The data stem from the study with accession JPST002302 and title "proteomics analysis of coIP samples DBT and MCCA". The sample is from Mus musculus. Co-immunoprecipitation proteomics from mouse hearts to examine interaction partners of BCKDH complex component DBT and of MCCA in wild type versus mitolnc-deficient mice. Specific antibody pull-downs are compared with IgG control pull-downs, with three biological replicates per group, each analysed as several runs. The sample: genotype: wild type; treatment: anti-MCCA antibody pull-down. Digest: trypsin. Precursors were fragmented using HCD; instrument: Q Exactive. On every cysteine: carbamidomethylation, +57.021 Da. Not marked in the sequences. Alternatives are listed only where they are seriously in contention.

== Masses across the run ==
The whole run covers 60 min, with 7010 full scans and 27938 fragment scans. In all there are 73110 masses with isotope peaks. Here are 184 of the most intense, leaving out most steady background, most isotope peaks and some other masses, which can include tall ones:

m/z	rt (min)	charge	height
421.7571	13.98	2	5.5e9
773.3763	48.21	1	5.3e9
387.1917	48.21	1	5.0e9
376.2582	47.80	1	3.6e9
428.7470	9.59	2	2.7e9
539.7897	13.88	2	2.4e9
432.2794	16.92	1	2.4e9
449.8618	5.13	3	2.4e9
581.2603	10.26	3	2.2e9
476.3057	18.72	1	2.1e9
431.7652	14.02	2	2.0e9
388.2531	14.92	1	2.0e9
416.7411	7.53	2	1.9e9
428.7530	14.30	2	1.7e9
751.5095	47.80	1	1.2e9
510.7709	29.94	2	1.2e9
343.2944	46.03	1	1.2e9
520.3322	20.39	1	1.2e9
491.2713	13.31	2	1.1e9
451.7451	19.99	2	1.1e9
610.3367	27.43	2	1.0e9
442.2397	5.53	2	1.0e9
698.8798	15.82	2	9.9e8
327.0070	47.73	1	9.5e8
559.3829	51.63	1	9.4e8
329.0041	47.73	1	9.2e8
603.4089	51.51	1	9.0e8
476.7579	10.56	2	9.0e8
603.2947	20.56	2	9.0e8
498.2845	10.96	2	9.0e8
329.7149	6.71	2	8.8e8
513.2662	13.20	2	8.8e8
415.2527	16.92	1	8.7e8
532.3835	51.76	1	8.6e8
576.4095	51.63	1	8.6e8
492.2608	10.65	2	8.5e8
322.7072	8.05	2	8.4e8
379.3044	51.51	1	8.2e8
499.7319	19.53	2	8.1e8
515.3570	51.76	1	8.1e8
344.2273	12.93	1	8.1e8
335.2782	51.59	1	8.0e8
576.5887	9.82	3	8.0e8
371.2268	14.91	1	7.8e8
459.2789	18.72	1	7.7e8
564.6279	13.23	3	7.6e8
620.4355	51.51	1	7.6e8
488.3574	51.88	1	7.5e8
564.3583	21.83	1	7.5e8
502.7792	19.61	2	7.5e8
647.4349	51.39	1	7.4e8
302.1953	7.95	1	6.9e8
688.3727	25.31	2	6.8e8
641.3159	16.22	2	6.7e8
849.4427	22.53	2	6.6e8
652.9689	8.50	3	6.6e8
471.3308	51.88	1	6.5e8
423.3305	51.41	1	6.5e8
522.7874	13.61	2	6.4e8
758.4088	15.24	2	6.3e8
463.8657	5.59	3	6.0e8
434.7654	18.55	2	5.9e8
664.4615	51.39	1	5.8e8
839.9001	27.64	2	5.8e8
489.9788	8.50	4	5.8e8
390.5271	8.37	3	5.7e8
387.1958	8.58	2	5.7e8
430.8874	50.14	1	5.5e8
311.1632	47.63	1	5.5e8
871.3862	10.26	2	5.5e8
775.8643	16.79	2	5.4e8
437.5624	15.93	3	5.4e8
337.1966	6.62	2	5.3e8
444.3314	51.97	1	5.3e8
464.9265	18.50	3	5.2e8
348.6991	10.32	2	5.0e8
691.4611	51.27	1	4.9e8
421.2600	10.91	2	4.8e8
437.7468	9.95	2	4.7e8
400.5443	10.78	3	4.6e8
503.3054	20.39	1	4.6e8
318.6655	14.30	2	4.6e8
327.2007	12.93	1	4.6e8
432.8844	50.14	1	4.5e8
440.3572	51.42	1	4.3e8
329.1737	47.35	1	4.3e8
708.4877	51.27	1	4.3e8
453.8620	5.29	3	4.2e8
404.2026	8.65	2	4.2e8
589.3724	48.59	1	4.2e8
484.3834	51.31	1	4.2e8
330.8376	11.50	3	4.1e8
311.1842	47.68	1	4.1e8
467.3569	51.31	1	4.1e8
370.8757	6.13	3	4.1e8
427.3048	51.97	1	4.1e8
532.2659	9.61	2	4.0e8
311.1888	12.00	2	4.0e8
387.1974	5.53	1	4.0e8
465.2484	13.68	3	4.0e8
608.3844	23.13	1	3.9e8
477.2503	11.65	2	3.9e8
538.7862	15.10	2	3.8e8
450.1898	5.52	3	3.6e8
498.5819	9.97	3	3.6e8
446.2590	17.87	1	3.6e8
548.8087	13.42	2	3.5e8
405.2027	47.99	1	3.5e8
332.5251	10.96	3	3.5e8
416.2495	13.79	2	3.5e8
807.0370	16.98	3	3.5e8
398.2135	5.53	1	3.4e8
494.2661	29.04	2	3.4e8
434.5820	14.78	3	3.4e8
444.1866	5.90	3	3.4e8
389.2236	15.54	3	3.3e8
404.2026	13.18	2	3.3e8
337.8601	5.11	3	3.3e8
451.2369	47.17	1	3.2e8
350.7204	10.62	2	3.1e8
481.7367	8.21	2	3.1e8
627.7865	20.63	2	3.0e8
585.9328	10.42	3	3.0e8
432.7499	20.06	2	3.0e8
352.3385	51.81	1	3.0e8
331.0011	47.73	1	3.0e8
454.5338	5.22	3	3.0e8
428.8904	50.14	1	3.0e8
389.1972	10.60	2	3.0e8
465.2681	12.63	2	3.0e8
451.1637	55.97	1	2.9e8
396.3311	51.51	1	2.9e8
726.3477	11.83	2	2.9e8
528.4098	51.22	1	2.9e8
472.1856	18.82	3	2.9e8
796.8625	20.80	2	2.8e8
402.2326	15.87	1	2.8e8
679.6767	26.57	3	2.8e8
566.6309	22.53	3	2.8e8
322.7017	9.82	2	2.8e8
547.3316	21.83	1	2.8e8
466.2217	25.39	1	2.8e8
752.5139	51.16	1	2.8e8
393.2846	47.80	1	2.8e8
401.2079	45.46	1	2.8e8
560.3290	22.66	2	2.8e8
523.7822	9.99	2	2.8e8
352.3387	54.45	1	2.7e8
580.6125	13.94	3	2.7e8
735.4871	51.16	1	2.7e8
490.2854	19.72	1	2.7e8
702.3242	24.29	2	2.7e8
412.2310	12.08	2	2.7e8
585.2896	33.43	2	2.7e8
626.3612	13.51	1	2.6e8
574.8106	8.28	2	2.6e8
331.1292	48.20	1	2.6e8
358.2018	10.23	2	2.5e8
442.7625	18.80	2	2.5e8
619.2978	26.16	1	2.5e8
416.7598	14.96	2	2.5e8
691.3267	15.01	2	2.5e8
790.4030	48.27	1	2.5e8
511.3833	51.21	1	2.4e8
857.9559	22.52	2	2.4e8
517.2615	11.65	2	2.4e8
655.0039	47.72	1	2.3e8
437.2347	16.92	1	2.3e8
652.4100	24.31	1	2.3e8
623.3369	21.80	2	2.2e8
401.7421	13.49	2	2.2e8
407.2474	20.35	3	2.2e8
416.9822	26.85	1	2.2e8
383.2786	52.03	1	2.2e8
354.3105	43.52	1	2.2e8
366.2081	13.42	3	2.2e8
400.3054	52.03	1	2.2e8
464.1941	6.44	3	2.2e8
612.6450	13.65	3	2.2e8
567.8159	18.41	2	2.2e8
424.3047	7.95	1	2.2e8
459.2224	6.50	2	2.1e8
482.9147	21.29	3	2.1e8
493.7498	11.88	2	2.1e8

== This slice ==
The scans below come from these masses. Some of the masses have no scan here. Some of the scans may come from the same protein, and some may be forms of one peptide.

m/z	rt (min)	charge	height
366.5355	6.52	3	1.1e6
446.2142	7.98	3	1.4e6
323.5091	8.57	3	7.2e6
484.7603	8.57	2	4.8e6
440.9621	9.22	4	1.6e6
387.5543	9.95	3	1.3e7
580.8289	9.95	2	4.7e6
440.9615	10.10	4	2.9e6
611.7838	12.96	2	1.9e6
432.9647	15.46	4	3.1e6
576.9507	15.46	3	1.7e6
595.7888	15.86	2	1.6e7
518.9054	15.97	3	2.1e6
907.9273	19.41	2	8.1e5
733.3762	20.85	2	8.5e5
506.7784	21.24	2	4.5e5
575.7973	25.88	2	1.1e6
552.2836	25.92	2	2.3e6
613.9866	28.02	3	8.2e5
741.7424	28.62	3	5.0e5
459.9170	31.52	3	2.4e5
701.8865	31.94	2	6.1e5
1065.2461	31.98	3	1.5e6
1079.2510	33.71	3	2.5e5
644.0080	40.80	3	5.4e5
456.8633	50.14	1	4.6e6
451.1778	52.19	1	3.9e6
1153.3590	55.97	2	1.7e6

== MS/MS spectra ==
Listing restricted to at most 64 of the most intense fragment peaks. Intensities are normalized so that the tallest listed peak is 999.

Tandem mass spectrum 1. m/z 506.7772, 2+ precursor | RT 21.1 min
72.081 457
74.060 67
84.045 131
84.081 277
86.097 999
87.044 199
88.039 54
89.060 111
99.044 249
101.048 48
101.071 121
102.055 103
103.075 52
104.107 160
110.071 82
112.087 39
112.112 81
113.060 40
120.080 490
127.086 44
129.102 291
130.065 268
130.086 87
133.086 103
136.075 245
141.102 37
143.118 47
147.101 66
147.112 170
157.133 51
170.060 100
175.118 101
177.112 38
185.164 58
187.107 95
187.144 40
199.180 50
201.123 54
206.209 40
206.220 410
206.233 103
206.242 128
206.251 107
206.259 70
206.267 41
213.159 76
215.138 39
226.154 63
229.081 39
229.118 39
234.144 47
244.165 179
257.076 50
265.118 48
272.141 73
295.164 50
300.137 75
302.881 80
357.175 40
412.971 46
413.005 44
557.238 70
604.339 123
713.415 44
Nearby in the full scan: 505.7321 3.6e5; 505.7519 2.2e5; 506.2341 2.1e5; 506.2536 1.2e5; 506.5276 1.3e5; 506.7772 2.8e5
Ranking:
1) [Delta:H(2)C(2)]-ICQEVLPK | 55%
2) another sequence or form | 45%
Source protein: Protein NipSnap homolog 2 (Nipsnap2, O55126), if the peptide is right
Ion assignments: 147.11 is y1 | 244.17 is y2 | 713.42 is y6 | 300.14 is b2 | 557.24 is b4 | 129.10 is y1-H2O | 130.09 is y1-NH3 | 226.15 is y2-H2O | 112.11 is a1 | 272.14 is a2 | 357.18 is int QEV | 72.08 is imm V | 84.05 is imm E-H2O | 84.08 is imm K-NH3 | 86.10 is imm L/I | 101.07 is imm Q | 102.06 is imm E

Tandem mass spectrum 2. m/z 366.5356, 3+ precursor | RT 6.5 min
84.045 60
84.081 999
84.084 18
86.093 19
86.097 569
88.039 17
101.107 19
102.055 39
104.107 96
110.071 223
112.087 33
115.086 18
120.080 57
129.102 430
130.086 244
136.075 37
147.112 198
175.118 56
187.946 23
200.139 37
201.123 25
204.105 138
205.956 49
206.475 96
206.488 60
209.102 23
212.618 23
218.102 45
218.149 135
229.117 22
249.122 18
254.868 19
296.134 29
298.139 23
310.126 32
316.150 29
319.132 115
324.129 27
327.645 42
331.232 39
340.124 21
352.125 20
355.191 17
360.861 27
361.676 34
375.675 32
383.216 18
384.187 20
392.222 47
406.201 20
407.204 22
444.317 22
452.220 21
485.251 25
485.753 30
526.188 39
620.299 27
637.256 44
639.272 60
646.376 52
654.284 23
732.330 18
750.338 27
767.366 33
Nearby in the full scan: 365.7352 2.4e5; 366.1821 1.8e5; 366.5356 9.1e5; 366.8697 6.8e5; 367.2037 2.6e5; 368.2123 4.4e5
Ranking:
1) KDAHSN[Deamidated]LLAK | 95%
Source protein: Protein NipSnap homolog 2 (Nipsnap2, O55126)
Ion assignments: 147.11 is y1 | 218.15 is y2 | 331.23 is y3 | 444.32 is y4 | 646.38 is y6 | 392.22 is y7²⁺ | 485.25 is y9²⁺ | 452.22 is b4 | 654.28 is b6 | 327.65 is b6²⁺ | 767.37 is b7 | 384.19 is b7²⁺ | 129.10 is y1-H2O | 130.09 is y1-NH3 | 200.14 is y2-H2O | 201.12 is y2-NH3 | 383.22 is y7-H2O²⁺ | 298.14 is b3-NH3 | 218.10 is b4-NH3²⁺ | 637.26 is b6-NH3 | 319.13 is b6-NH3²⁺ | 750.34 is b7-NH3 | 375.68 is b7-NH3²⁺ | 101.11 is a1 | 360.86 is prec-NH3³⁺ | 209.10 is int AH | 229.12 is int N[Deamidated]L | 296.13 is int AHS | 316.15 is int SN[Deamidated]L | 324.13 is int DAH | 340.12 is int HSN[Deamidated] | 84.08 is imm K-NH3 | 86.10 is imm L/I | 88.04 is imm D | 110.07 is imm H | 485.75 is y9²⁺ iso1

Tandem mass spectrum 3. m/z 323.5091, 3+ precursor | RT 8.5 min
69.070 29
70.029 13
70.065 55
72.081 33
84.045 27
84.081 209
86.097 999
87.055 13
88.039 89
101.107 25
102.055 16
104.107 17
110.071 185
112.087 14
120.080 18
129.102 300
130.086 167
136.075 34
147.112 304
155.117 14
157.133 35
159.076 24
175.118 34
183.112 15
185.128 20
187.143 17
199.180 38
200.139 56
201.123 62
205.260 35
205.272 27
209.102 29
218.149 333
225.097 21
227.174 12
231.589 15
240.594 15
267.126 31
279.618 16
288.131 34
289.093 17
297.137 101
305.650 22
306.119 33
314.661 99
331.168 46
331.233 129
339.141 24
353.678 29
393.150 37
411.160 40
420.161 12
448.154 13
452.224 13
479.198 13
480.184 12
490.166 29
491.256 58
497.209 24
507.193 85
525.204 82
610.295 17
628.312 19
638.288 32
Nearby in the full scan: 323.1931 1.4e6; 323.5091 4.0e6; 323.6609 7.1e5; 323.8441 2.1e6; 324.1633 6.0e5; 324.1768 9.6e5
Compared with scan 2, this peptide measures about 129.08 Da lighter. Shared peaks include that scan's y1, y2 and y3. Shifted by that mass: that scan's b6 to 525.20 (b5 here), b7 to 638.29 (b6 here).
Ranking:
1) DAHSNLLAK | 99%
Source protein: Protein NipSnap homolog 2 (Nipsnap2, O55126)
Ion assignments: 147.11 is y1 | 218.15 is y2 | 331.23 is y3 | 411.16 is b4 | 525.20 is b5 | 638.29 is b6 | 129.10 is y1-H2O | 130.09 is y1-NH3 | 200.14 is y2-H2O | 201.12 is y2-NH3 | 306.12 is b3-H2O | 393.15 is b4-H2O | 507.19 is b5-H2O | 88.04 is a1 | 159.08 is a2 | 497.21 is a5 | 610.30 is a6 | 157.13 is int LA-CO | 185.13 is int LA | 199.18 is int LL-CO | 209.10 is int AH | 225.10 is int HS | 227.17 is int LL | 339.14 is int HSN | 452.22 is int HSNL | 84.08 is imm K-NH3 | 86.10 is imm L/I | 87.06 is imm N | 101.11 is imm K | 110.07 is imm H

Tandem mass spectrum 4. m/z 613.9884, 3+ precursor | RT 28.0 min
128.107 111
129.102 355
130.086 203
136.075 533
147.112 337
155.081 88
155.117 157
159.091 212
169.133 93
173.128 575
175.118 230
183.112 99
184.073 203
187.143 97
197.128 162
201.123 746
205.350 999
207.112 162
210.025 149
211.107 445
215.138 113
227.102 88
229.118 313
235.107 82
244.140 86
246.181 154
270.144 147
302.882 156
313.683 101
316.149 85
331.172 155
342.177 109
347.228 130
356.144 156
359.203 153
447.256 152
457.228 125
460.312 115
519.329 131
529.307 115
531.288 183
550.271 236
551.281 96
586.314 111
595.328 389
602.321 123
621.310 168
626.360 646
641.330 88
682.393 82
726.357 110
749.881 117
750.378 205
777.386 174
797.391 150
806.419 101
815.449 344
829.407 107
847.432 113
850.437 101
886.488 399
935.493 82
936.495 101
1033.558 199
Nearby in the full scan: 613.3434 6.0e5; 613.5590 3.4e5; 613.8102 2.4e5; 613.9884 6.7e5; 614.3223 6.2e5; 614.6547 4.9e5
Ranking:
1) [Acetyl]-VSLDVNHFAPEELTVK | 90%
Source protein: Heat shock protein beta-1 (Hspb1, P14602)
Ion assignments: 147.11 is y1 | 246.18 is y2 | 347.23 is y3 | 460.31 is y4 | 815.45 is y7 | 886.49 is y8 | 1033.56 is y9 | 749.88 is y13²⁺ | 806.42 is y14²⁺ | 229.12 is b2 | 457.23 is b4 | 847.43 is b15²⁺ | 129.10 is y1-H2O | 130.09 is y1-NH3 | 211.11 is b2-H2O | 201.12 is a2 | 316.15 is int SLD | 356.14 is int PEE | 750.38 is y13²⁺ iso1

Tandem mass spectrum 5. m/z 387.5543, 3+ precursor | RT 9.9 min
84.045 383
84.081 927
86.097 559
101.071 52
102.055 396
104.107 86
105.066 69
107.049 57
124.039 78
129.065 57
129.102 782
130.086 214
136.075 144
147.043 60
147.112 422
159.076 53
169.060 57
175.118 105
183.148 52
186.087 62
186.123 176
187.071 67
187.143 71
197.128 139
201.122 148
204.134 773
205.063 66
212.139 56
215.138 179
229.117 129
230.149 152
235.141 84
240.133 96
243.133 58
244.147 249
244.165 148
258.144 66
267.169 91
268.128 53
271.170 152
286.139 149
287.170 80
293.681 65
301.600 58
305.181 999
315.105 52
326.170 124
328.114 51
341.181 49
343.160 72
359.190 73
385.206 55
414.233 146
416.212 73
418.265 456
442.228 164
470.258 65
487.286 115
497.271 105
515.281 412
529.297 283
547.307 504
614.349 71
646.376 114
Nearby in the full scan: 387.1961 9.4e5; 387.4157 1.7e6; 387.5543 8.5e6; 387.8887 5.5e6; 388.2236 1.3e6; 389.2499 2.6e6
Ranking:
1) TKEGVVEITGK | 99%
Source protein: Heat shock protein beta-1 (Hspb1, P14602)
Ion assignments: 147.11 is y1 | 204.13 is y2 | 305.18 is y3 | 418.27 is y4 | 547.31 is y5 | 646.38 is y6 | 230.15 is b2 | 359.19 is b3 | 416.21 is b4 | 515.28 is b5 | 258.14 is b5²⁺ | 614.35 is b6 | 129.10 is y1-H2O | 130.09 is y1-NH3 | 186.12 is y2-H2O | 287.17 is y3-H2O | 201.12 is y4-NH3²⁺ | 529.30 is y5-H2O | 212.14 is b2-H2O | 341.18 is b3-H2O | 497.27 is b5-H2O | 470.26 is b9-H2O²⁺ | 487.29 is a5 | 159.08 is int TG | 169.06 is int EG-H2O | 187.07 is int EG | 187.14 is int IT-CO | 197.13 is int IT-H2O | 215.14 is int IT | 229.12 is int VE | 243.13 is int EI | 268.13 is int EGV-H2O | 286.14 is int EGV | 385.21 is int EGVV | 414.23 is int KEGV | 84.05 is imm E-H2O | 84.08 is imm K-NH3 | 86.10 is imm L/I | 102.06 is imm E

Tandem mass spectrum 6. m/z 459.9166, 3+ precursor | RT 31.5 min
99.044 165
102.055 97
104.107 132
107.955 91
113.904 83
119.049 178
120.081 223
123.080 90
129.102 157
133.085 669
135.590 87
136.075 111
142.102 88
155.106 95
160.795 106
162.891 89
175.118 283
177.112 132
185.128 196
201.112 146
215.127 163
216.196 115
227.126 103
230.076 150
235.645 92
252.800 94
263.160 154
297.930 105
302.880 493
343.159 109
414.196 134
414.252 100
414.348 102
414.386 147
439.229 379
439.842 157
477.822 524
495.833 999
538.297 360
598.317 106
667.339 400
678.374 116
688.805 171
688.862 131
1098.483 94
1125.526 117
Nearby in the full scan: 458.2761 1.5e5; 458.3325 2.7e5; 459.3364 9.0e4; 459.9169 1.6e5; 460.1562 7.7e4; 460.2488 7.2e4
Ranking:
1) NN[Deamidated]IALALEVTYR | 50%
2) N[Deamidated]NIALALEVTYR | 50%
The fragments leave the site open.
Source protein: ATP synthase peripheral stalk subunit b, mitochondrial (Atp5pb, Q9CQQ7)
Ion assignments, assuming the first: 175.12 is y1 | 439.23 is y3 | 538.30 is y4 | 667.34 is y5 | 230.08 is b2 | 343.16 is b3 | 414.20 is b4 | 598.32 is b6 | 102.06 is imm E | 136.08 is imm Y

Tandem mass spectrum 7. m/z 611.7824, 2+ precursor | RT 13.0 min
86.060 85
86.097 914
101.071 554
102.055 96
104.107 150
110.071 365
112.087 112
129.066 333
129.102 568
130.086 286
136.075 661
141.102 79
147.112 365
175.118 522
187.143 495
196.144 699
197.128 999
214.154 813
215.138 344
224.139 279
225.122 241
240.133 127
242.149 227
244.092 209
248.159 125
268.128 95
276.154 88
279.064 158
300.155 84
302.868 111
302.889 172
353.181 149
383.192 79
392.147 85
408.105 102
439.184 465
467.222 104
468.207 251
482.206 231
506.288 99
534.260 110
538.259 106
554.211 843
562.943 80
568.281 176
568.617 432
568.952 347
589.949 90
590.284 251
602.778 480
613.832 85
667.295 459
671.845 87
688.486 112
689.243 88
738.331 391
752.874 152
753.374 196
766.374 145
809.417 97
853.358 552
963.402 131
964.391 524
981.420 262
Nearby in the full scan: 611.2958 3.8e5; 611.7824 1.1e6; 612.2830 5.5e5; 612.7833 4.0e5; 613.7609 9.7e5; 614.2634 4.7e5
Ranking:
1) QIQDAIDM[Dioxidation]EK | 90%
Source protein: ATP synthase peripheral stalk subunit b, mitochondrial (Atp5pb, Q9CQQ7)
Ion assignments: 147.11 is y1 | 276.15 is y2 | 439.18 is y3 | 554.21 is y4 | 667.30 is y5 | 738.33 is y6 | 853.36 is y7 | 981.42 is y8 | 242.15 is b2 | 129.10 is y1-H2O | 130.09 is y1-NH3 | 963.40 is y8-H2O | 964.39 is y8-NH3 | 482.21 is y8-H2O²⁺ | 224.14 is b2-H2O | 225.12 is b2-NH3 | 353.18 is b3-NH3 | 467.22 is b4-H2O | 468.21 is b4-NH3 | 538.26 is b5-H2O | 766.37 is b7-H2O | 101.07 is a1 | 214.15 is a2 | 602.78 is prec-H2O²⁺ | 244.09 is int QD | 279.06 is int DM[Dioxidation] | 300.16 is int DAI | 392.15 is int IDM[Dioxidation] | 408.11 is int DM[Dioxidation]E | 86.10 is imm L/I | 102.06 is imm E

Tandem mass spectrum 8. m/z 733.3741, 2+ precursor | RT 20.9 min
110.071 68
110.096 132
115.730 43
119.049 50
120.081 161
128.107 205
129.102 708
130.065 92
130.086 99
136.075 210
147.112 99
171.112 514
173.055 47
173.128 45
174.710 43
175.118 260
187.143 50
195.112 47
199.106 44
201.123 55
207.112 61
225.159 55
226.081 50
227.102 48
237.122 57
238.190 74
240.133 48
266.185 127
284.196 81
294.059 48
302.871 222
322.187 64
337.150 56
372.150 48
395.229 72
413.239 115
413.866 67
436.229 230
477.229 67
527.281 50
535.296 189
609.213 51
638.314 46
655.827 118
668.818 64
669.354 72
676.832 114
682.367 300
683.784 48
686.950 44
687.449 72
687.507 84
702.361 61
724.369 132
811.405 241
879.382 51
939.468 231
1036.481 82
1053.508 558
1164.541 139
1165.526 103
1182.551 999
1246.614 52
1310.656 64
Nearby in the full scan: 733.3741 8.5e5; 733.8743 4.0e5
Ranking:
1) [Acetyl]-LKENQEFVNFR | 90%
Source protein: Protein NipSnap homolog 2 (Nipsnap2, O55126)
Ion assignments: 175.12 is y1 | 322.19 is y2 | 436.23 is y3 | 535.30 is y4 | 682.37 is y5 | 811.41 is y6 | 939.47 is y7 | 1053.51 is y8 | 1182.55 is y9 | 1310.66 is y10 | 655.83 is y10²⁺ | 284.20 is b2 | 413.24 is b3 | 527.28 is b4 | 1036.48 is y8-NH3 | 1164.54 is y9-H2O | 1165.53 is y9-NH3 | 266.19 is b2-H2O | 395.23 is b3-H2O | 638.31 is b5-NH3 | 128.11 is a1 | 724.37 is prec-H2O²⁺ | 372.15 is int ENQ | 120.08 is imm F

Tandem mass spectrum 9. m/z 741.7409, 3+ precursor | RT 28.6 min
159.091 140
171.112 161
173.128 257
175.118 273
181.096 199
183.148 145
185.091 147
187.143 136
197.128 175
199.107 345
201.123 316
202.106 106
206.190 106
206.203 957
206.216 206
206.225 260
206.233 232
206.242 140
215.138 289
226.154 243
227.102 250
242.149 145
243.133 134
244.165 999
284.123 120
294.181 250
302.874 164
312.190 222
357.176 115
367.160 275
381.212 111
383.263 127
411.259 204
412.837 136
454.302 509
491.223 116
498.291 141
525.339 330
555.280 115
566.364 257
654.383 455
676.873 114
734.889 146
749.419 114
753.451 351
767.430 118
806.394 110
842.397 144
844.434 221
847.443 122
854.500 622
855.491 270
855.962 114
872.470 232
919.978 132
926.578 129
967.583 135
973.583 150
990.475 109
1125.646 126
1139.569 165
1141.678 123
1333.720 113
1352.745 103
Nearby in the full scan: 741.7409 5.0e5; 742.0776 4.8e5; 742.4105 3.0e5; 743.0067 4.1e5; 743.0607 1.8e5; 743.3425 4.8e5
Ranking:
1) PTLVSSSLSPEGTLTVEAPLPK | 99%
Source protein: Heat shock protein beta-1 (Hspb1, P14602)
Ion assignments: 244.17 is y2 | 454.30 is y4 | 525.34 is y5 | 654.38 is y6 | 753.45 is y7 | 854.50 is y8 | 967.58 is y9 | 1125.65 is y11 | 199.11 is b2 | 312.19 is b3 | 411.26 is b4 | 498.29 is b5 | 872.47 is b9 | 226.15 is y2-H2O | 1333.72 is y13-H2O | 181.10 is b2-H2O | 294.18 is b3-H2O | 767.43 is b8-H2O | 171.11 is a2 | 383.26 is a4 | 284.12 is int PEG

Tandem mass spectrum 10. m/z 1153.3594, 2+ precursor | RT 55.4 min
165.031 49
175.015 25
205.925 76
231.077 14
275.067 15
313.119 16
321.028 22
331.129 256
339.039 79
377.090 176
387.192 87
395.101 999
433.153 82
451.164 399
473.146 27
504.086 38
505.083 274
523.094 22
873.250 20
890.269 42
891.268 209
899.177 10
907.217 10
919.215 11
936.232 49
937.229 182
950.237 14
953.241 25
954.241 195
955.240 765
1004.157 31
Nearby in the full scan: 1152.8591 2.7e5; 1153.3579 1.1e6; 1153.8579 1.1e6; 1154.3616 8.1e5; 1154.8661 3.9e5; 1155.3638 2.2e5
Ranking: unknown

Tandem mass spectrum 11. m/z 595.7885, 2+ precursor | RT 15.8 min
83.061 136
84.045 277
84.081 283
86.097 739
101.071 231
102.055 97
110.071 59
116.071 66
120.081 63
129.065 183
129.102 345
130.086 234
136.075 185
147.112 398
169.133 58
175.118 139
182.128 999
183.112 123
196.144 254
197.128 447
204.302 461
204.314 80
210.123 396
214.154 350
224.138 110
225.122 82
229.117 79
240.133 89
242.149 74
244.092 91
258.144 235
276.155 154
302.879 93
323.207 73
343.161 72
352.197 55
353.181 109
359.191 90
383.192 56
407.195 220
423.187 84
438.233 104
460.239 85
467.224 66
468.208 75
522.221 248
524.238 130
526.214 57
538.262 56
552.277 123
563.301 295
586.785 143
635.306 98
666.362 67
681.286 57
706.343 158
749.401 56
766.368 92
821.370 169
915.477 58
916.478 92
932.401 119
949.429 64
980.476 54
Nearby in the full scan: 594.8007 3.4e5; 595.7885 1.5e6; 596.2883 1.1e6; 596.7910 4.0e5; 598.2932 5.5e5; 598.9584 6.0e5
Compared with scan 7, this peptide measures about 31.99 Da lighter. The peaks in common include scan 7's b2, y1 and y2. Shifted by that mass: that scan's y3 to 407.20, y4 to 522.22, y5 to 635.31, y6 to 706.34, y7 to 821.37.
Ranking:
1) QIQDAIDMEK | 99%
Source protein: ATP synthase peripheral stalk subunit b, mitochondrial (Atp5pb, Q9CQQ7)
Ion assignments: 147.11 is y1 | 276.16 is y2 | 407.20 is y3 | 522.22 is y4 | 635.31 is y5 | 706.34 is y6 | 821.37 is y7 | 949.43 is y8 | 242.15 is b2 | 129.10 is y1-H2O | 130.09 is y1-NH3 | 258.14 is y2-H2O | 932.40 is y8-NH3 | 224.14 is b2-H2O | 225.12 is b2-NH3 | 352.20 is b3-H2O | 353.18 is b3-NH3 | 467.22 is b4-H2O | 468.21 is b4-NH3 | 538.26 is b5-H2O | 766.37 is b7-H2O | 101.07 is a1 | 214.15 is a2 | 586.79 is prec-H2O²⁺ | 84.05 is imm E-H2O | 84.08 is imm K-NH3 | 86.10 is imm L/I | 102.06 is imm E

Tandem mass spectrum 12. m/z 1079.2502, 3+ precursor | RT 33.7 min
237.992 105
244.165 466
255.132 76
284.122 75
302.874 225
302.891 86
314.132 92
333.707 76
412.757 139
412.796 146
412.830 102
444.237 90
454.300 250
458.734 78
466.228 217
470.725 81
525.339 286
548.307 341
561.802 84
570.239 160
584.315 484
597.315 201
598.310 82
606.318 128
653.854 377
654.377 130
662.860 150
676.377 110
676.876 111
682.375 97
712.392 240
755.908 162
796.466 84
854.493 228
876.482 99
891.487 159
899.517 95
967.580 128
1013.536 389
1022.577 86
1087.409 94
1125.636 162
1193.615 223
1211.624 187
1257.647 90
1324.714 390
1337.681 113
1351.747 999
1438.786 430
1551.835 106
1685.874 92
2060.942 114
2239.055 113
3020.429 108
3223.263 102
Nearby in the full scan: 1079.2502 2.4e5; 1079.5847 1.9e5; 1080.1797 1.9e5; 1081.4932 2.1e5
Compared with scan 9, this peptide measures about 1012.53 Da heavier. Recurring here: that scan's y2, y4, y5, y6, y8, y9 and y11. Moved by the same mass: scan 9's b2 to 1211.62 (b11 here), b3 to 1324.71 (b12 here).
Ranking:
1) [Acetyl]-KYTLPPGVDPTLVSSSLSPEGTLTVEAPLPK | 80%
2) another sequence or form | 20%
Source protein: Heat shock protein beta-1 (Hspb1, P14602), if the peptide is right
Ion assignments: 244.17 is y2 | 454.30 is y4 | 525.34 is y5 | 654.38 is y6 | 854.49 is y8 | 967.58 is y9 | 1125.64 is y11 | 1351.75 is y13 | 676.38 is y13²⁺ | 1438.79 is y14 | 548.31 is b4 | 1013.54 is b9 | 1211.62 is b11 | 606.32 is b11²⁺ | 1324.71 is b12 | 662.86 is b12²⁺ | 712.39 is b13²⁺ | 755.91 is b14²⁺ | 1193.62 is b11-H2O | 597.32 is b11-H2O²⁺ | 653.85 is b12-H2O²⁺ | 284.12 is int PEG | 314.13 is int DPT | 466.23 is int PPGVD | 676.88 is y13²⁺ iso1

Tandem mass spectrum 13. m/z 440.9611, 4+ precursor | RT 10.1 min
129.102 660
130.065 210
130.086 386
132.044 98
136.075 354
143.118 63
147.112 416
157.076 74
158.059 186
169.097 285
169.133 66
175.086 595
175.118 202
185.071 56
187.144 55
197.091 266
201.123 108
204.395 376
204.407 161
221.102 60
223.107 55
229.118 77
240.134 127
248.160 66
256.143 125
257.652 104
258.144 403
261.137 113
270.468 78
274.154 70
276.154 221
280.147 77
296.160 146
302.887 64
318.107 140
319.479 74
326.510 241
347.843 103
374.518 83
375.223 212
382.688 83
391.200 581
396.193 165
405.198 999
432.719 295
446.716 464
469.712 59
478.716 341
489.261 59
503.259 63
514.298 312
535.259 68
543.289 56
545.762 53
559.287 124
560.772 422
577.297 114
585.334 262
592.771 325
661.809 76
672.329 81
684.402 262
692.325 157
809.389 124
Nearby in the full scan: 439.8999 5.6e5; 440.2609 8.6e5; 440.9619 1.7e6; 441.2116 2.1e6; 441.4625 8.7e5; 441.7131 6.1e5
Ranking:
1) RKEEEHM[Oxidation]IDW[Oxidation]VEK | 90%
Source protein: ATP synthase peripheral stalk subunit b, mitochondrial (Atp5pb, Q9CQQ7)
Ion assignments: 147.11 is y1 | 276.15 is y2 | 375.22 is y3 | 577.30 is y4 | 692.33 is y5 | 543.29 is b4 | 672.33 is b5 | 809.39 is b6 | 405.20 is b6²⁺ | 270.47 is b6³⁺ | 478.72 is b7²⁺ | 319.48 is b7³⁺ | 535.26 is b8²⁺ | 592.77 is b9²⁺ | 129.10 is y1-H2O | 130.09 is y1-NH3 | 258.14 is y2-H2O | 559.29 is y4-H2O | 280.15 is y4-H2O²⁺ | 396.19 is b6-H2O²⁺ | 469.71 is b7-H2O²⁺

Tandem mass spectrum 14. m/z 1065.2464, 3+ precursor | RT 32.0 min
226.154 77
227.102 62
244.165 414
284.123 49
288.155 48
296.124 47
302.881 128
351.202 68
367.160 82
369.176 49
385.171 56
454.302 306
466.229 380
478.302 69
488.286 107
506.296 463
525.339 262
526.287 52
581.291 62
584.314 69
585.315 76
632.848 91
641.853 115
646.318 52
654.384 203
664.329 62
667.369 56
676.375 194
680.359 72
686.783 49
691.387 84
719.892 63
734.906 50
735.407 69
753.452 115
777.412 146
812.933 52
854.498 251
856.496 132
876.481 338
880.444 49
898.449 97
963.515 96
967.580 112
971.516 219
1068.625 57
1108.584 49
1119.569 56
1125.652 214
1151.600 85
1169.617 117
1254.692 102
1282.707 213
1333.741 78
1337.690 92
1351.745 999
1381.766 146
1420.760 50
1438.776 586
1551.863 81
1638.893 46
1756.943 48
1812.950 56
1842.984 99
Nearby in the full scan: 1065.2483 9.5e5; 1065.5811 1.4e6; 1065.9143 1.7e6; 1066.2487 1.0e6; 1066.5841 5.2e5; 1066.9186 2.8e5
Relative to scan 9, the neutral mass is about 970.52 Da heavier. The peaks in common include that scan's y2, y4, y5, y6, y7, y8, y9 and y11. Shifted by that mass: scan 9's b2 to 1169.62 (b11 here), b3 to 1282.71 (b12 here), b4 to 1381.77 (b13 here), b9 to 1842.98 (b18 here).
Ranking:
1) KYTLPPGVDPTLVSSSLSPEGTLTVEAPLPK | 99%
Source protein: Heat shock protein beta-1 (Hspb1, P14602)
Ion assignments: 244.17 is y2 | 454.30 is y4 | 525.34 is y5 | 654.38 is y6 | 753.45 is y7 | 854.50 is y8 | 967.58 is y9 | 1068.63 is y10 | 1125.65 is y11 | 1254.69 is y12 | 1351.75 is y13 | 676.38 is y13²⁺ | 1438.78 is y14 | 719.89 is y14²⁺ | 1551.86 is y15 | 1638.89 is y16 | 1812.95 is y18 | 506.30 is b4 | 856.50 is b8 | 971.52 is b9 | 1169.62 is b11 | 585.32 is b11²⁺ | 1282.71 is b12 | 641.85 is b12²⁺ | 1381.77 is b13 | 691.39 is b13²⁺ | 734.91 is b14²⁺ | 1842.98 is b18 | 226.15 is y2-H2O | 1333.74 is y13-H2O | 667.37 is y13-H2O²⁺ | 1420.76 is y14-H2O | 488.29 is b4-H2O | 1151.60 is b11-H2O | 632.85 is b12-H2O²⁺ | 812.93 is b16-H2O²⁺ | 478.30 is a4 | 227.10 is int PE | 284.12 is int PEG | 288.16 is int SSL | 351.20 is int PPGV | 369.18 is int PGVD | 385.17 is int PEGT | 466.23 is int PPGVD | 735.41 is b14²⁺ iso1

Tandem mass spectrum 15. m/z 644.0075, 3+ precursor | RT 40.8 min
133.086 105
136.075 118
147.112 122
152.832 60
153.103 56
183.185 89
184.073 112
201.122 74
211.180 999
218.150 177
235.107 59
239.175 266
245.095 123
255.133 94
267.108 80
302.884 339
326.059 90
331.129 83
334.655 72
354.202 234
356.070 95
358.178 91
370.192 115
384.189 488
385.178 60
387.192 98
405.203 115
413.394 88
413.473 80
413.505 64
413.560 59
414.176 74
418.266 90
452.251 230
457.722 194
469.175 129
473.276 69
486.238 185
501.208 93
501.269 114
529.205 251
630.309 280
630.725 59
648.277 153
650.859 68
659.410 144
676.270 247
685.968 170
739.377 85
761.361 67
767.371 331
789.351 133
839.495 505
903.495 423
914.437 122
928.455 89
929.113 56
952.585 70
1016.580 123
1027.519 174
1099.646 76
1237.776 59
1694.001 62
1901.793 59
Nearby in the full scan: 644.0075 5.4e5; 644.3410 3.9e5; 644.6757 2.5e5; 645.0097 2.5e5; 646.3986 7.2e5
Ranking:
1) [Delta:H(2)C(2)]-VLDFEHFLPM[Oxidation]LQTVAK | 85%
2) another sequence or form | 15%
Source protein: Myosin light polypeptide 6 (Myl6, Q60605)
Ion assignments: 147.11 is y1 | 218.15 is y2 | 418.27 is y4 | 659.41 is y6 | 903.50 is y8 | 452.25 is y8²⁺ | 1016.58 is y9 | 650.86 is y11²⁺ | 239.18 is b2 | 354.20 is b3 | 501.27 is b4 | 630.31 is b5 | 767.37 is b6 | 384.19 is b6²⁺ | 914.44 is b7 | 457.72 is b7²⁺ | 1027.52 is b8 | 201.12 is y2-NH3 | 839.50 is y8-CH4SO | 952.59 is y9-CH4SO | 1099.65 is y10-CH4SO | 211.18 is a2 | 473.28 is a4 | 739.38 is a6 | 245.10 is int PM[Oxidation] | 267.11 is int EH | 358.18 is int LPM[Oxidation] | 414.18 is int FEH | 486.24 is int PM[Oxidation]LQ | 529.21 is int DFEH

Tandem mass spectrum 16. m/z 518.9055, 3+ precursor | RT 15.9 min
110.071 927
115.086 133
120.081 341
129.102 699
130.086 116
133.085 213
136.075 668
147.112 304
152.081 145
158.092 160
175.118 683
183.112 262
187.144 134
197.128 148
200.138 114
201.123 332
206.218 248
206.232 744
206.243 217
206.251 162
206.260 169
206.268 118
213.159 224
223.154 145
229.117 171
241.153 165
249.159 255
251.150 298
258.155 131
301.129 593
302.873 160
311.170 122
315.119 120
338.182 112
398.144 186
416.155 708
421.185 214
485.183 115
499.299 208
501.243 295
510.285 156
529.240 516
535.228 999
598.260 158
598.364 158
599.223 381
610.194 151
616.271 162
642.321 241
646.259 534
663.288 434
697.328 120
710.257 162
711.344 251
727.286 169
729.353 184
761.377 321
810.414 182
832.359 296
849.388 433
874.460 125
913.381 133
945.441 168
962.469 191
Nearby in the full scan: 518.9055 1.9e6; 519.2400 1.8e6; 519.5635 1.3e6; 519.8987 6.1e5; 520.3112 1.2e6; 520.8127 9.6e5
Ranking:
1) LDYHISVQNM[Dioxidation]M[Oxidation]R | 90%
Source protein: ATP synthase peripheral stalk subunit b, mitochondrial (Atp5pb, Q9CQQ7)
Ion assignments: 175.12 is y1 | 485.18 is y3 | 599.22 is y4 | 727.29 is y5 | 913.38 is y7 | 229.12 is b2 | 529.24 is b4 | 642.32 is b5 | 729.35 is b6 | 158.09 is y1-NH3 | 258.16 is y2-CH4SO | 421.19 is y3-CH4SO | 535.23 is y4-CH4SO | 663.29 is y5-CH4SO | 710.26 is y5-NH3 | 849.39 is y7-CH4SO | 962.47 is y8-CH4SO | 711.34 is b6-H2O | 810.41 is b7-H2O | 201.12 is a2 | 501.24 is a4 | 338.18 is int HIS | 416.16 is int DYH | 110.07 is imm H | 136.08 is imm Y

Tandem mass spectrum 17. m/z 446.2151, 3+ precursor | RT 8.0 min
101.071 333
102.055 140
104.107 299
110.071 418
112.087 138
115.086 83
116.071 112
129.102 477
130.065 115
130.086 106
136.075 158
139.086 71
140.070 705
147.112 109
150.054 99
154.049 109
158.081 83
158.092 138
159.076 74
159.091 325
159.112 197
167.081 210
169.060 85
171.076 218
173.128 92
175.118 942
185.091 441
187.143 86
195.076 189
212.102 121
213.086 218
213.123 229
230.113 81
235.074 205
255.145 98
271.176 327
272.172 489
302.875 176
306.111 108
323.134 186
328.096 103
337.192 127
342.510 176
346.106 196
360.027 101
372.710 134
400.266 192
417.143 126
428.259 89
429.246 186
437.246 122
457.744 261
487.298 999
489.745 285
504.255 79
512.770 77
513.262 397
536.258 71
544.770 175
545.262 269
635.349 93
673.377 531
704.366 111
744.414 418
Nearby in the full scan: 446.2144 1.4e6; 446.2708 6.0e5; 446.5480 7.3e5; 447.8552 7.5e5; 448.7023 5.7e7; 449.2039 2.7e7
Ranking:
1) ETQSM[Oxidation]AWSKPR | 99%
Source protein: Mitochondrial import inner membrane translocase subunit Tim23 (Timm23, Q9WTQ8)
Ion assignments: 175.12 is y1 | 272.17 is y2 | 400.27 is y3 | 487.30 is y4 | 673.38 is y5 | 337.19 is y5²⁺ | 744.41 is y6 | 372.71 is y6²⁺ | 489.75 is y8²⁺ | 158.09 is y1-NH3 | 255.15 is y2-NH3 | 457.74 is y8-CH4SO²⁺ | 544.77 is y9-H2O²⁺ | 545.26 is y9-NH3²⁺ | 213.09 is b2-H2O | 102.06 is a1 | 306.11 is int SM[Oxidation]A | 101.07 is imm Q | 112.09 is imm R-NH3 | 159.09 is imm W

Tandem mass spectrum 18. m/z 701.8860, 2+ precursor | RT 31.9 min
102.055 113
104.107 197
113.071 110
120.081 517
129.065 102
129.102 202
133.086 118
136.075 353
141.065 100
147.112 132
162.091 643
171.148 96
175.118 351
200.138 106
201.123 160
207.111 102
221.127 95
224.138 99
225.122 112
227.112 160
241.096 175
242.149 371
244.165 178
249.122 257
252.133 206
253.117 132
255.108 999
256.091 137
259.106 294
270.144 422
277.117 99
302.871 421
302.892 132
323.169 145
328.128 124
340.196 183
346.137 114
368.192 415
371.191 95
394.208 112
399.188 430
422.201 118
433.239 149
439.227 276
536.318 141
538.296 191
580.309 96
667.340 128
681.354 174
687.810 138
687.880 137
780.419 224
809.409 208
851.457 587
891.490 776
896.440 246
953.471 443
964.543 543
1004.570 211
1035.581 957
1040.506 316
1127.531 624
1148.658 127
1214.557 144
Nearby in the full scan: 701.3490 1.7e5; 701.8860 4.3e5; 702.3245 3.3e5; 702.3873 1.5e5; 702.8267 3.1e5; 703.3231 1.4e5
Ranking:
1) [Delta:H(2)C(2)]-NNIALALEVTYR | 90%
Source protein: ATP synthase peripheral stalk subunit b, mitochondrial (Atp5pb, Q9CQQ7)
Ion assignments: 175.12 is y1 | 538.30 is y4 | 667.34 is y5 | 780.42 is y6 | 851.46 is y7 | 1035.58 is y9 | 1148.66 is y10 | 141.07 is b1 | 255.11 is b2 | 368.19 is b3 | 439.23 is b4 | 964.54 is b9 | 422.20 is b4-NH3 | 113.07 is a1 | 227.11 is a2 | 340.20 is a3 | 102.06 is imm E | 136.08 is imm Y

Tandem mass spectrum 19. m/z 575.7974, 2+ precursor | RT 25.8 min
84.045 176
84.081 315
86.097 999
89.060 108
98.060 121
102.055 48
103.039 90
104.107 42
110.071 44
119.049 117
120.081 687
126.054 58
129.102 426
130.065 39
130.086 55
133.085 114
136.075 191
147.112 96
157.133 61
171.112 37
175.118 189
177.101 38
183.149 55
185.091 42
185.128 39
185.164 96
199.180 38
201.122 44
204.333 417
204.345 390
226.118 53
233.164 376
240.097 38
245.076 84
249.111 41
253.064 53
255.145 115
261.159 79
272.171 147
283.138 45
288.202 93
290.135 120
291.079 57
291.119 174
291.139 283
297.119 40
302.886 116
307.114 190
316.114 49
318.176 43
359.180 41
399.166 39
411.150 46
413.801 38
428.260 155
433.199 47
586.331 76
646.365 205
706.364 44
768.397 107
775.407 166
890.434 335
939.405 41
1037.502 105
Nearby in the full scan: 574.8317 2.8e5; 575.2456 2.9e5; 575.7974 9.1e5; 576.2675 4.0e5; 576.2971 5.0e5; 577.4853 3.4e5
Ranking:
1) LFDQ[Deamidated]AFGVPR | 99%
Source protein: Heat shock protein beta-1 (Hspb1, P14602)
Ion assignments: 175.12 is y1 | 272.17 is y2 | 428.26 is y4 | 646.37 is y6 | 775.41 is y7 | 890.43 is y8 | 1037.50 is y9 | 261.16 is b2 | 255.15 is y2-NH3 | 233.16 is a2 | 245.08 is int DQ[Deamidated] | 316.11 is int DQ[Deamidated]A | 86.10 is imm L/I | 120.08 is imm F

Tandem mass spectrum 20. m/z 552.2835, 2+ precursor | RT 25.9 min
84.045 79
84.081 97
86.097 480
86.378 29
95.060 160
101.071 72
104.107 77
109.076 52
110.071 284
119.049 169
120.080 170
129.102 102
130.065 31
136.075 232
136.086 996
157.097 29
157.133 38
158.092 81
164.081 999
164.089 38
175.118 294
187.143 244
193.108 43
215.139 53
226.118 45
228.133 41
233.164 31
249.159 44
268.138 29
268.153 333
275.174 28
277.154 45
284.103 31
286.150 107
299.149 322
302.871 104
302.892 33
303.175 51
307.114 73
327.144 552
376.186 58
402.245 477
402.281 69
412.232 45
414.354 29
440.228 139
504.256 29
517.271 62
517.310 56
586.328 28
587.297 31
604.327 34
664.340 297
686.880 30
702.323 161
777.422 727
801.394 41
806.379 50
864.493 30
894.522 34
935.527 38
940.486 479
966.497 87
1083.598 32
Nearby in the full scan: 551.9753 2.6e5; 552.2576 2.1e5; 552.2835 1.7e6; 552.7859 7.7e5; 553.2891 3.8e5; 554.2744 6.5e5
Ranking:
1) [Delta:H(2)C(2)]-HYLFDVQR | 85%
2) another sequence or form | 15%
Source protein: ATP synthase peripheral stalk subunit b, mitochondrial (Atp5pb, Q9CQQ7)
Ion assignments: 175.12 is y1 | 303.18 is y2 | 402.25 is y3 | 517.27 is y4 | 664.34 is y5 | 777.42 is y6 | 940.49 is y7 | 164.08 is b1 | 327.14 is b2 | 440.23 is b3 | 587.30 is b4 | 702.32 is b5 | 801.39 is b6 | 158.09 is y1-NH3 | 286.15 is y2-NH3 | 136.09 is a1 | 299.15 is a2 | 412.23 is a3 | 228.13 is int VQ | 249.16 is int YL-CO | 277.15 is int YL | 376.19 is int LFD | 84.05 is imm Q-NH3 | 86.10 is imm L/I | 101.07 is imm Q | 110.07 is imm H | 120.08 is imm F | 136.08 is imm Y

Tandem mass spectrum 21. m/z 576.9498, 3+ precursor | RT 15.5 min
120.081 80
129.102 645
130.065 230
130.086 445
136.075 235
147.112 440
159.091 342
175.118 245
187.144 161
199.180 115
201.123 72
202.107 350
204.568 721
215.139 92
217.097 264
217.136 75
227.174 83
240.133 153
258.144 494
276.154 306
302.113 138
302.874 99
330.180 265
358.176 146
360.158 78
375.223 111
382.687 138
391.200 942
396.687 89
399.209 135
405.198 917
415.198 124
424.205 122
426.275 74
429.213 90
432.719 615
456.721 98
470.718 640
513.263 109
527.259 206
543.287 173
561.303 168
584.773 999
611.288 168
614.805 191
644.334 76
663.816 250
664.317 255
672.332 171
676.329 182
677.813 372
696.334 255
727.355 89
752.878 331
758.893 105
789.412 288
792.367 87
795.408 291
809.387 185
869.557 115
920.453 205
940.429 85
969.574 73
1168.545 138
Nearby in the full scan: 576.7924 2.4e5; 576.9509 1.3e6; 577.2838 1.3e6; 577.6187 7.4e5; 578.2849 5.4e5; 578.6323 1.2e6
Compared with scan 13, the neutral mass is about 31.99 Da lighter. Recurring here: that scan's b4, b5, b6, b6²⁺, y1, y2 and y3.
Ranking:
1) RKEEEHMIDWVEK | 99%
Source protein: ATP synthase peripheral stalk subunit b, mitochondrial (Atp5pb, Q9CQQ7)
Ion assignments: 147.11 is y1 | 276.15 is y2 | 375.22 is y3 | 561.30 is y4 | 676.33 is y5 | 789.41 is y6 | 920.45 is y7 | 543.29 is b4 | 672.33 is b5 | 809.39 is b6 | 405.20 is b6²⁺ | 940.43 is b7 | 470.72 is b7²⁺ | 527.26 is b8²⁺ | 1168.55 is b9 | 584.77 is b9²⁺ | 677.81 is b10²⁺ | 129.10 is y1-H2O | 130.09 is y1-NH3 | 258.14 is y2-H2O | 792.37 is b6-NH3 | 396.69 is b6-NH3²⁺ | 644.33 is a5 | 302.11 is int DW | 360.16 is int MID | 415.20 is int IDW | 159.09 is imm W

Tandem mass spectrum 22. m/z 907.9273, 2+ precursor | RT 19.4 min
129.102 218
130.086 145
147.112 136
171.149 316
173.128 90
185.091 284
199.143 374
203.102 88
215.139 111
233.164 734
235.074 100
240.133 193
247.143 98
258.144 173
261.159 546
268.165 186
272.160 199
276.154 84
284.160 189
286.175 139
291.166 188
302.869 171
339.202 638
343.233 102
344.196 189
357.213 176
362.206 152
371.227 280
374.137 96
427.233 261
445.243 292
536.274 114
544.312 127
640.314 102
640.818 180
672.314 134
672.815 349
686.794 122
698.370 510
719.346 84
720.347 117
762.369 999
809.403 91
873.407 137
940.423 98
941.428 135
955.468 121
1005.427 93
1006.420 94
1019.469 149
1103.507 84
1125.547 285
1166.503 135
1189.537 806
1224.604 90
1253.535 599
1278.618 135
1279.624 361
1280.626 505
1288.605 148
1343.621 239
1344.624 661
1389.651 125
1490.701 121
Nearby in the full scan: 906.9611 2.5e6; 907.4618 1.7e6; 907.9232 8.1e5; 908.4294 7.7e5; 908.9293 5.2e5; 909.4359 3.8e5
Ranking:
1) FLTTVSM[Oxidation]EQPEM[Oxidation]LEK | 99%
Source protein: Glutathione S-transferase kappa 1 (Gstk1, Q9DCM2)
Ion assignments: 147.11 is y1 | 276.15 is y2 | 536.27 is y4 | 762.37 is y6 | 1019.47 is y8 | 1166.50 is y9 | 1253.54 is y10 | 261.16 is b2 | 362.21 is b3 | 129.10 is y1-H2O | 130.09 is y1-NH3 | 258.14 is y2-H2O | 371.23 is y3-H2O | 698.37 is y6-CH4SO | 873.41 is y7-NH3 | 955.47 is y8-CH4SO | 1189.54 is y10-CH4SO | 1288.61 is y11-CH4SO | 1389.65 is y12-CH4SO | 1490.70 is y13-CH4SO | 344.20 is b3-H2O | 445.24 is b4-H2O | 544.31 is b5-H2O | 233.16 is a2 | 374.14 is int PEM[Oxidation]

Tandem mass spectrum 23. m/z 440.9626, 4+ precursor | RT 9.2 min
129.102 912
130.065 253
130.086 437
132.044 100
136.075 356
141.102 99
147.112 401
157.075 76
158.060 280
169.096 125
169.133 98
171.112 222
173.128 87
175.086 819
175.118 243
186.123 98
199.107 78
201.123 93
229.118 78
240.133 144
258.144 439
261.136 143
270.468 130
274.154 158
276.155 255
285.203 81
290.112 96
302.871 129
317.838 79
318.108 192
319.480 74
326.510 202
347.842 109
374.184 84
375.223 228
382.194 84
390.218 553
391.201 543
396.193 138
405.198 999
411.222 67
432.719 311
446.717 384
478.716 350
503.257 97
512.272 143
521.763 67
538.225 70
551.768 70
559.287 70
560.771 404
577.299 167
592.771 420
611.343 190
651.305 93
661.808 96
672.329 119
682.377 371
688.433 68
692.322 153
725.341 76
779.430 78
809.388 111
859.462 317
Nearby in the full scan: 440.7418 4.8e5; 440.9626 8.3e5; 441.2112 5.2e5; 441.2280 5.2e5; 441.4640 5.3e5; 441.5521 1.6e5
Same precursor as scan 13. Recurring here: that scan's b7²⁺, b7³⁺, b9²⁺, y1, y2, y3, y4 and y5.
Ranking:
1) RKEEEHM[Oxidation]IDW[Oxidation]VEK | 90%
Source protein: ATP synthase peripheral stalk subunit b, mitochondrial (Atp5pb, Q9CQQ7)
Ion assignments: 147.11 is y1 | 276.16 is y2 | 375.22 is y3 | 577.30 is y4 | 692.32 is y5 | 285.20 is b2 | 672.33 is b5 | 809.39 is b6 | 405.20 is b6²⁺ | 270.47 is b6³⁺ | 478.72 is b7²⁺ | 319.48 is b7³⁺ | 592.77 is b9²⁺ | 129.10 is y1-H2O | 130.09 is y1-NH3 | 258.14 is y2-H2O | 559.29 is y4-H2O | 396.19 is b6-H2O²⁺

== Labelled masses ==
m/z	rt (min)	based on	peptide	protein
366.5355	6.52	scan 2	KDAHSN[Deamidated]LLAK	Nipsnap2
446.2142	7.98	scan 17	ETQSM[Oxidation]AWSKPR	Timm23
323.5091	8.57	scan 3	DAHSNLLAK	Nipsnap2
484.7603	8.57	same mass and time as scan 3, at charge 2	DAHSNLLAK	Nipsnap2
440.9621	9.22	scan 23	RKEEEHM[Oxidation]IDW[Oxidation]VEK	Atp5pb
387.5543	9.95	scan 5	TKEGVVEITGK	Hspb1
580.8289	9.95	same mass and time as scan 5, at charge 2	TKEGVVEITGK	Hspb1
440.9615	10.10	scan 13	RKEEEHM[Oxidation]IDW[Oxidation]VEK	Atp5pb
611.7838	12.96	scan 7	QIQDAIDM[Dioxidation]EK	Atp5pb
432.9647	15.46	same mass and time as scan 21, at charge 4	RKEEEHMIDWVEK	Atp5pb
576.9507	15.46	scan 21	RKEEEHMIDWVEK	Atp5pb
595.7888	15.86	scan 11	QIQDAIDMEK	Atp5pb
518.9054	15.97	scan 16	LDYHISVQNM[Dioxidation]M[Oxidation]R	Atp5pb
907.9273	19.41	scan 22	FLTTVSM[Oxidation]EQPEM[Oxidation]LEK	Gstk1
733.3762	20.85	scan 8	[Acetyl]-LKENQEFVNFR	Nipsnap2
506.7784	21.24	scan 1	[Delta:H(2)C(2)]-ICQEVLPK (uncertain)	Nipsnap2, if the peptide is right
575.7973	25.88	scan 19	LFDQ[Deamidated]AFGVPR	Hspb1
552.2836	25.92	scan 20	[Delta:H(2)C(2)]-HYLFDVQR	Atp5pb
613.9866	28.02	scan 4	[Acetyl]-VSLDVNHFAPEELTVK	Hspb1
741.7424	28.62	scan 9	PTLVSSSLSPEGTLTVEAPLPK	Hspb1
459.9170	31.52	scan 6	NN[Deamidated]IALALEVTYR (site uncertain)	Atp5pb
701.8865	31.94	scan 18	[Delta:H(2)C(2)]-NNIALALEVTYR	Atp5pb
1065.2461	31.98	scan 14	KYTLPPGVDPTLVSSSLSPEGTLTVEAPLPK	Hspb1
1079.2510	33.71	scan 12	[Acetyl]-KYTLPPGVDPTLVSSSLSPEGTLTVEAPLPK (uncertain)	Hspb1, if the peptide is right
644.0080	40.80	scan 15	[Delta:H(2)C(2)]-VLDFEHFLPM[Oxidation]LQTVAK	Myl6
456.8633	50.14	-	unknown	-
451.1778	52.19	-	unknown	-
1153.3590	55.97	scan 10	unknown	-

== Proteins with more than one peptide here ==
- Scans 2, 3 and 8: 3 peptides of Protein NipSnap homolog 2 (Nipsnap2, O55126). These scans cover residues 53-62 and 139-149 of its 281 residues. Scan 1 may belong here too.
- Scans 4, 5, 9, 14 and 19: 5 peptides of Heat shock protein beta-1 (Hspb1, P14602). These scans cover residues 29-38, 101-127 and 145-175 of its 209 residues. Scan 12 may belong here too.
- Scans 6, 7, 11, 13, 16, 18, 20, 21 and 23: 5 peptides of ATP synthase peripheral stalk subunit b, mitochondrial (Atp5pb, Q9CQQ7). These scans cover residues 145-154, 164-183 and 197-221 of its 256 residues.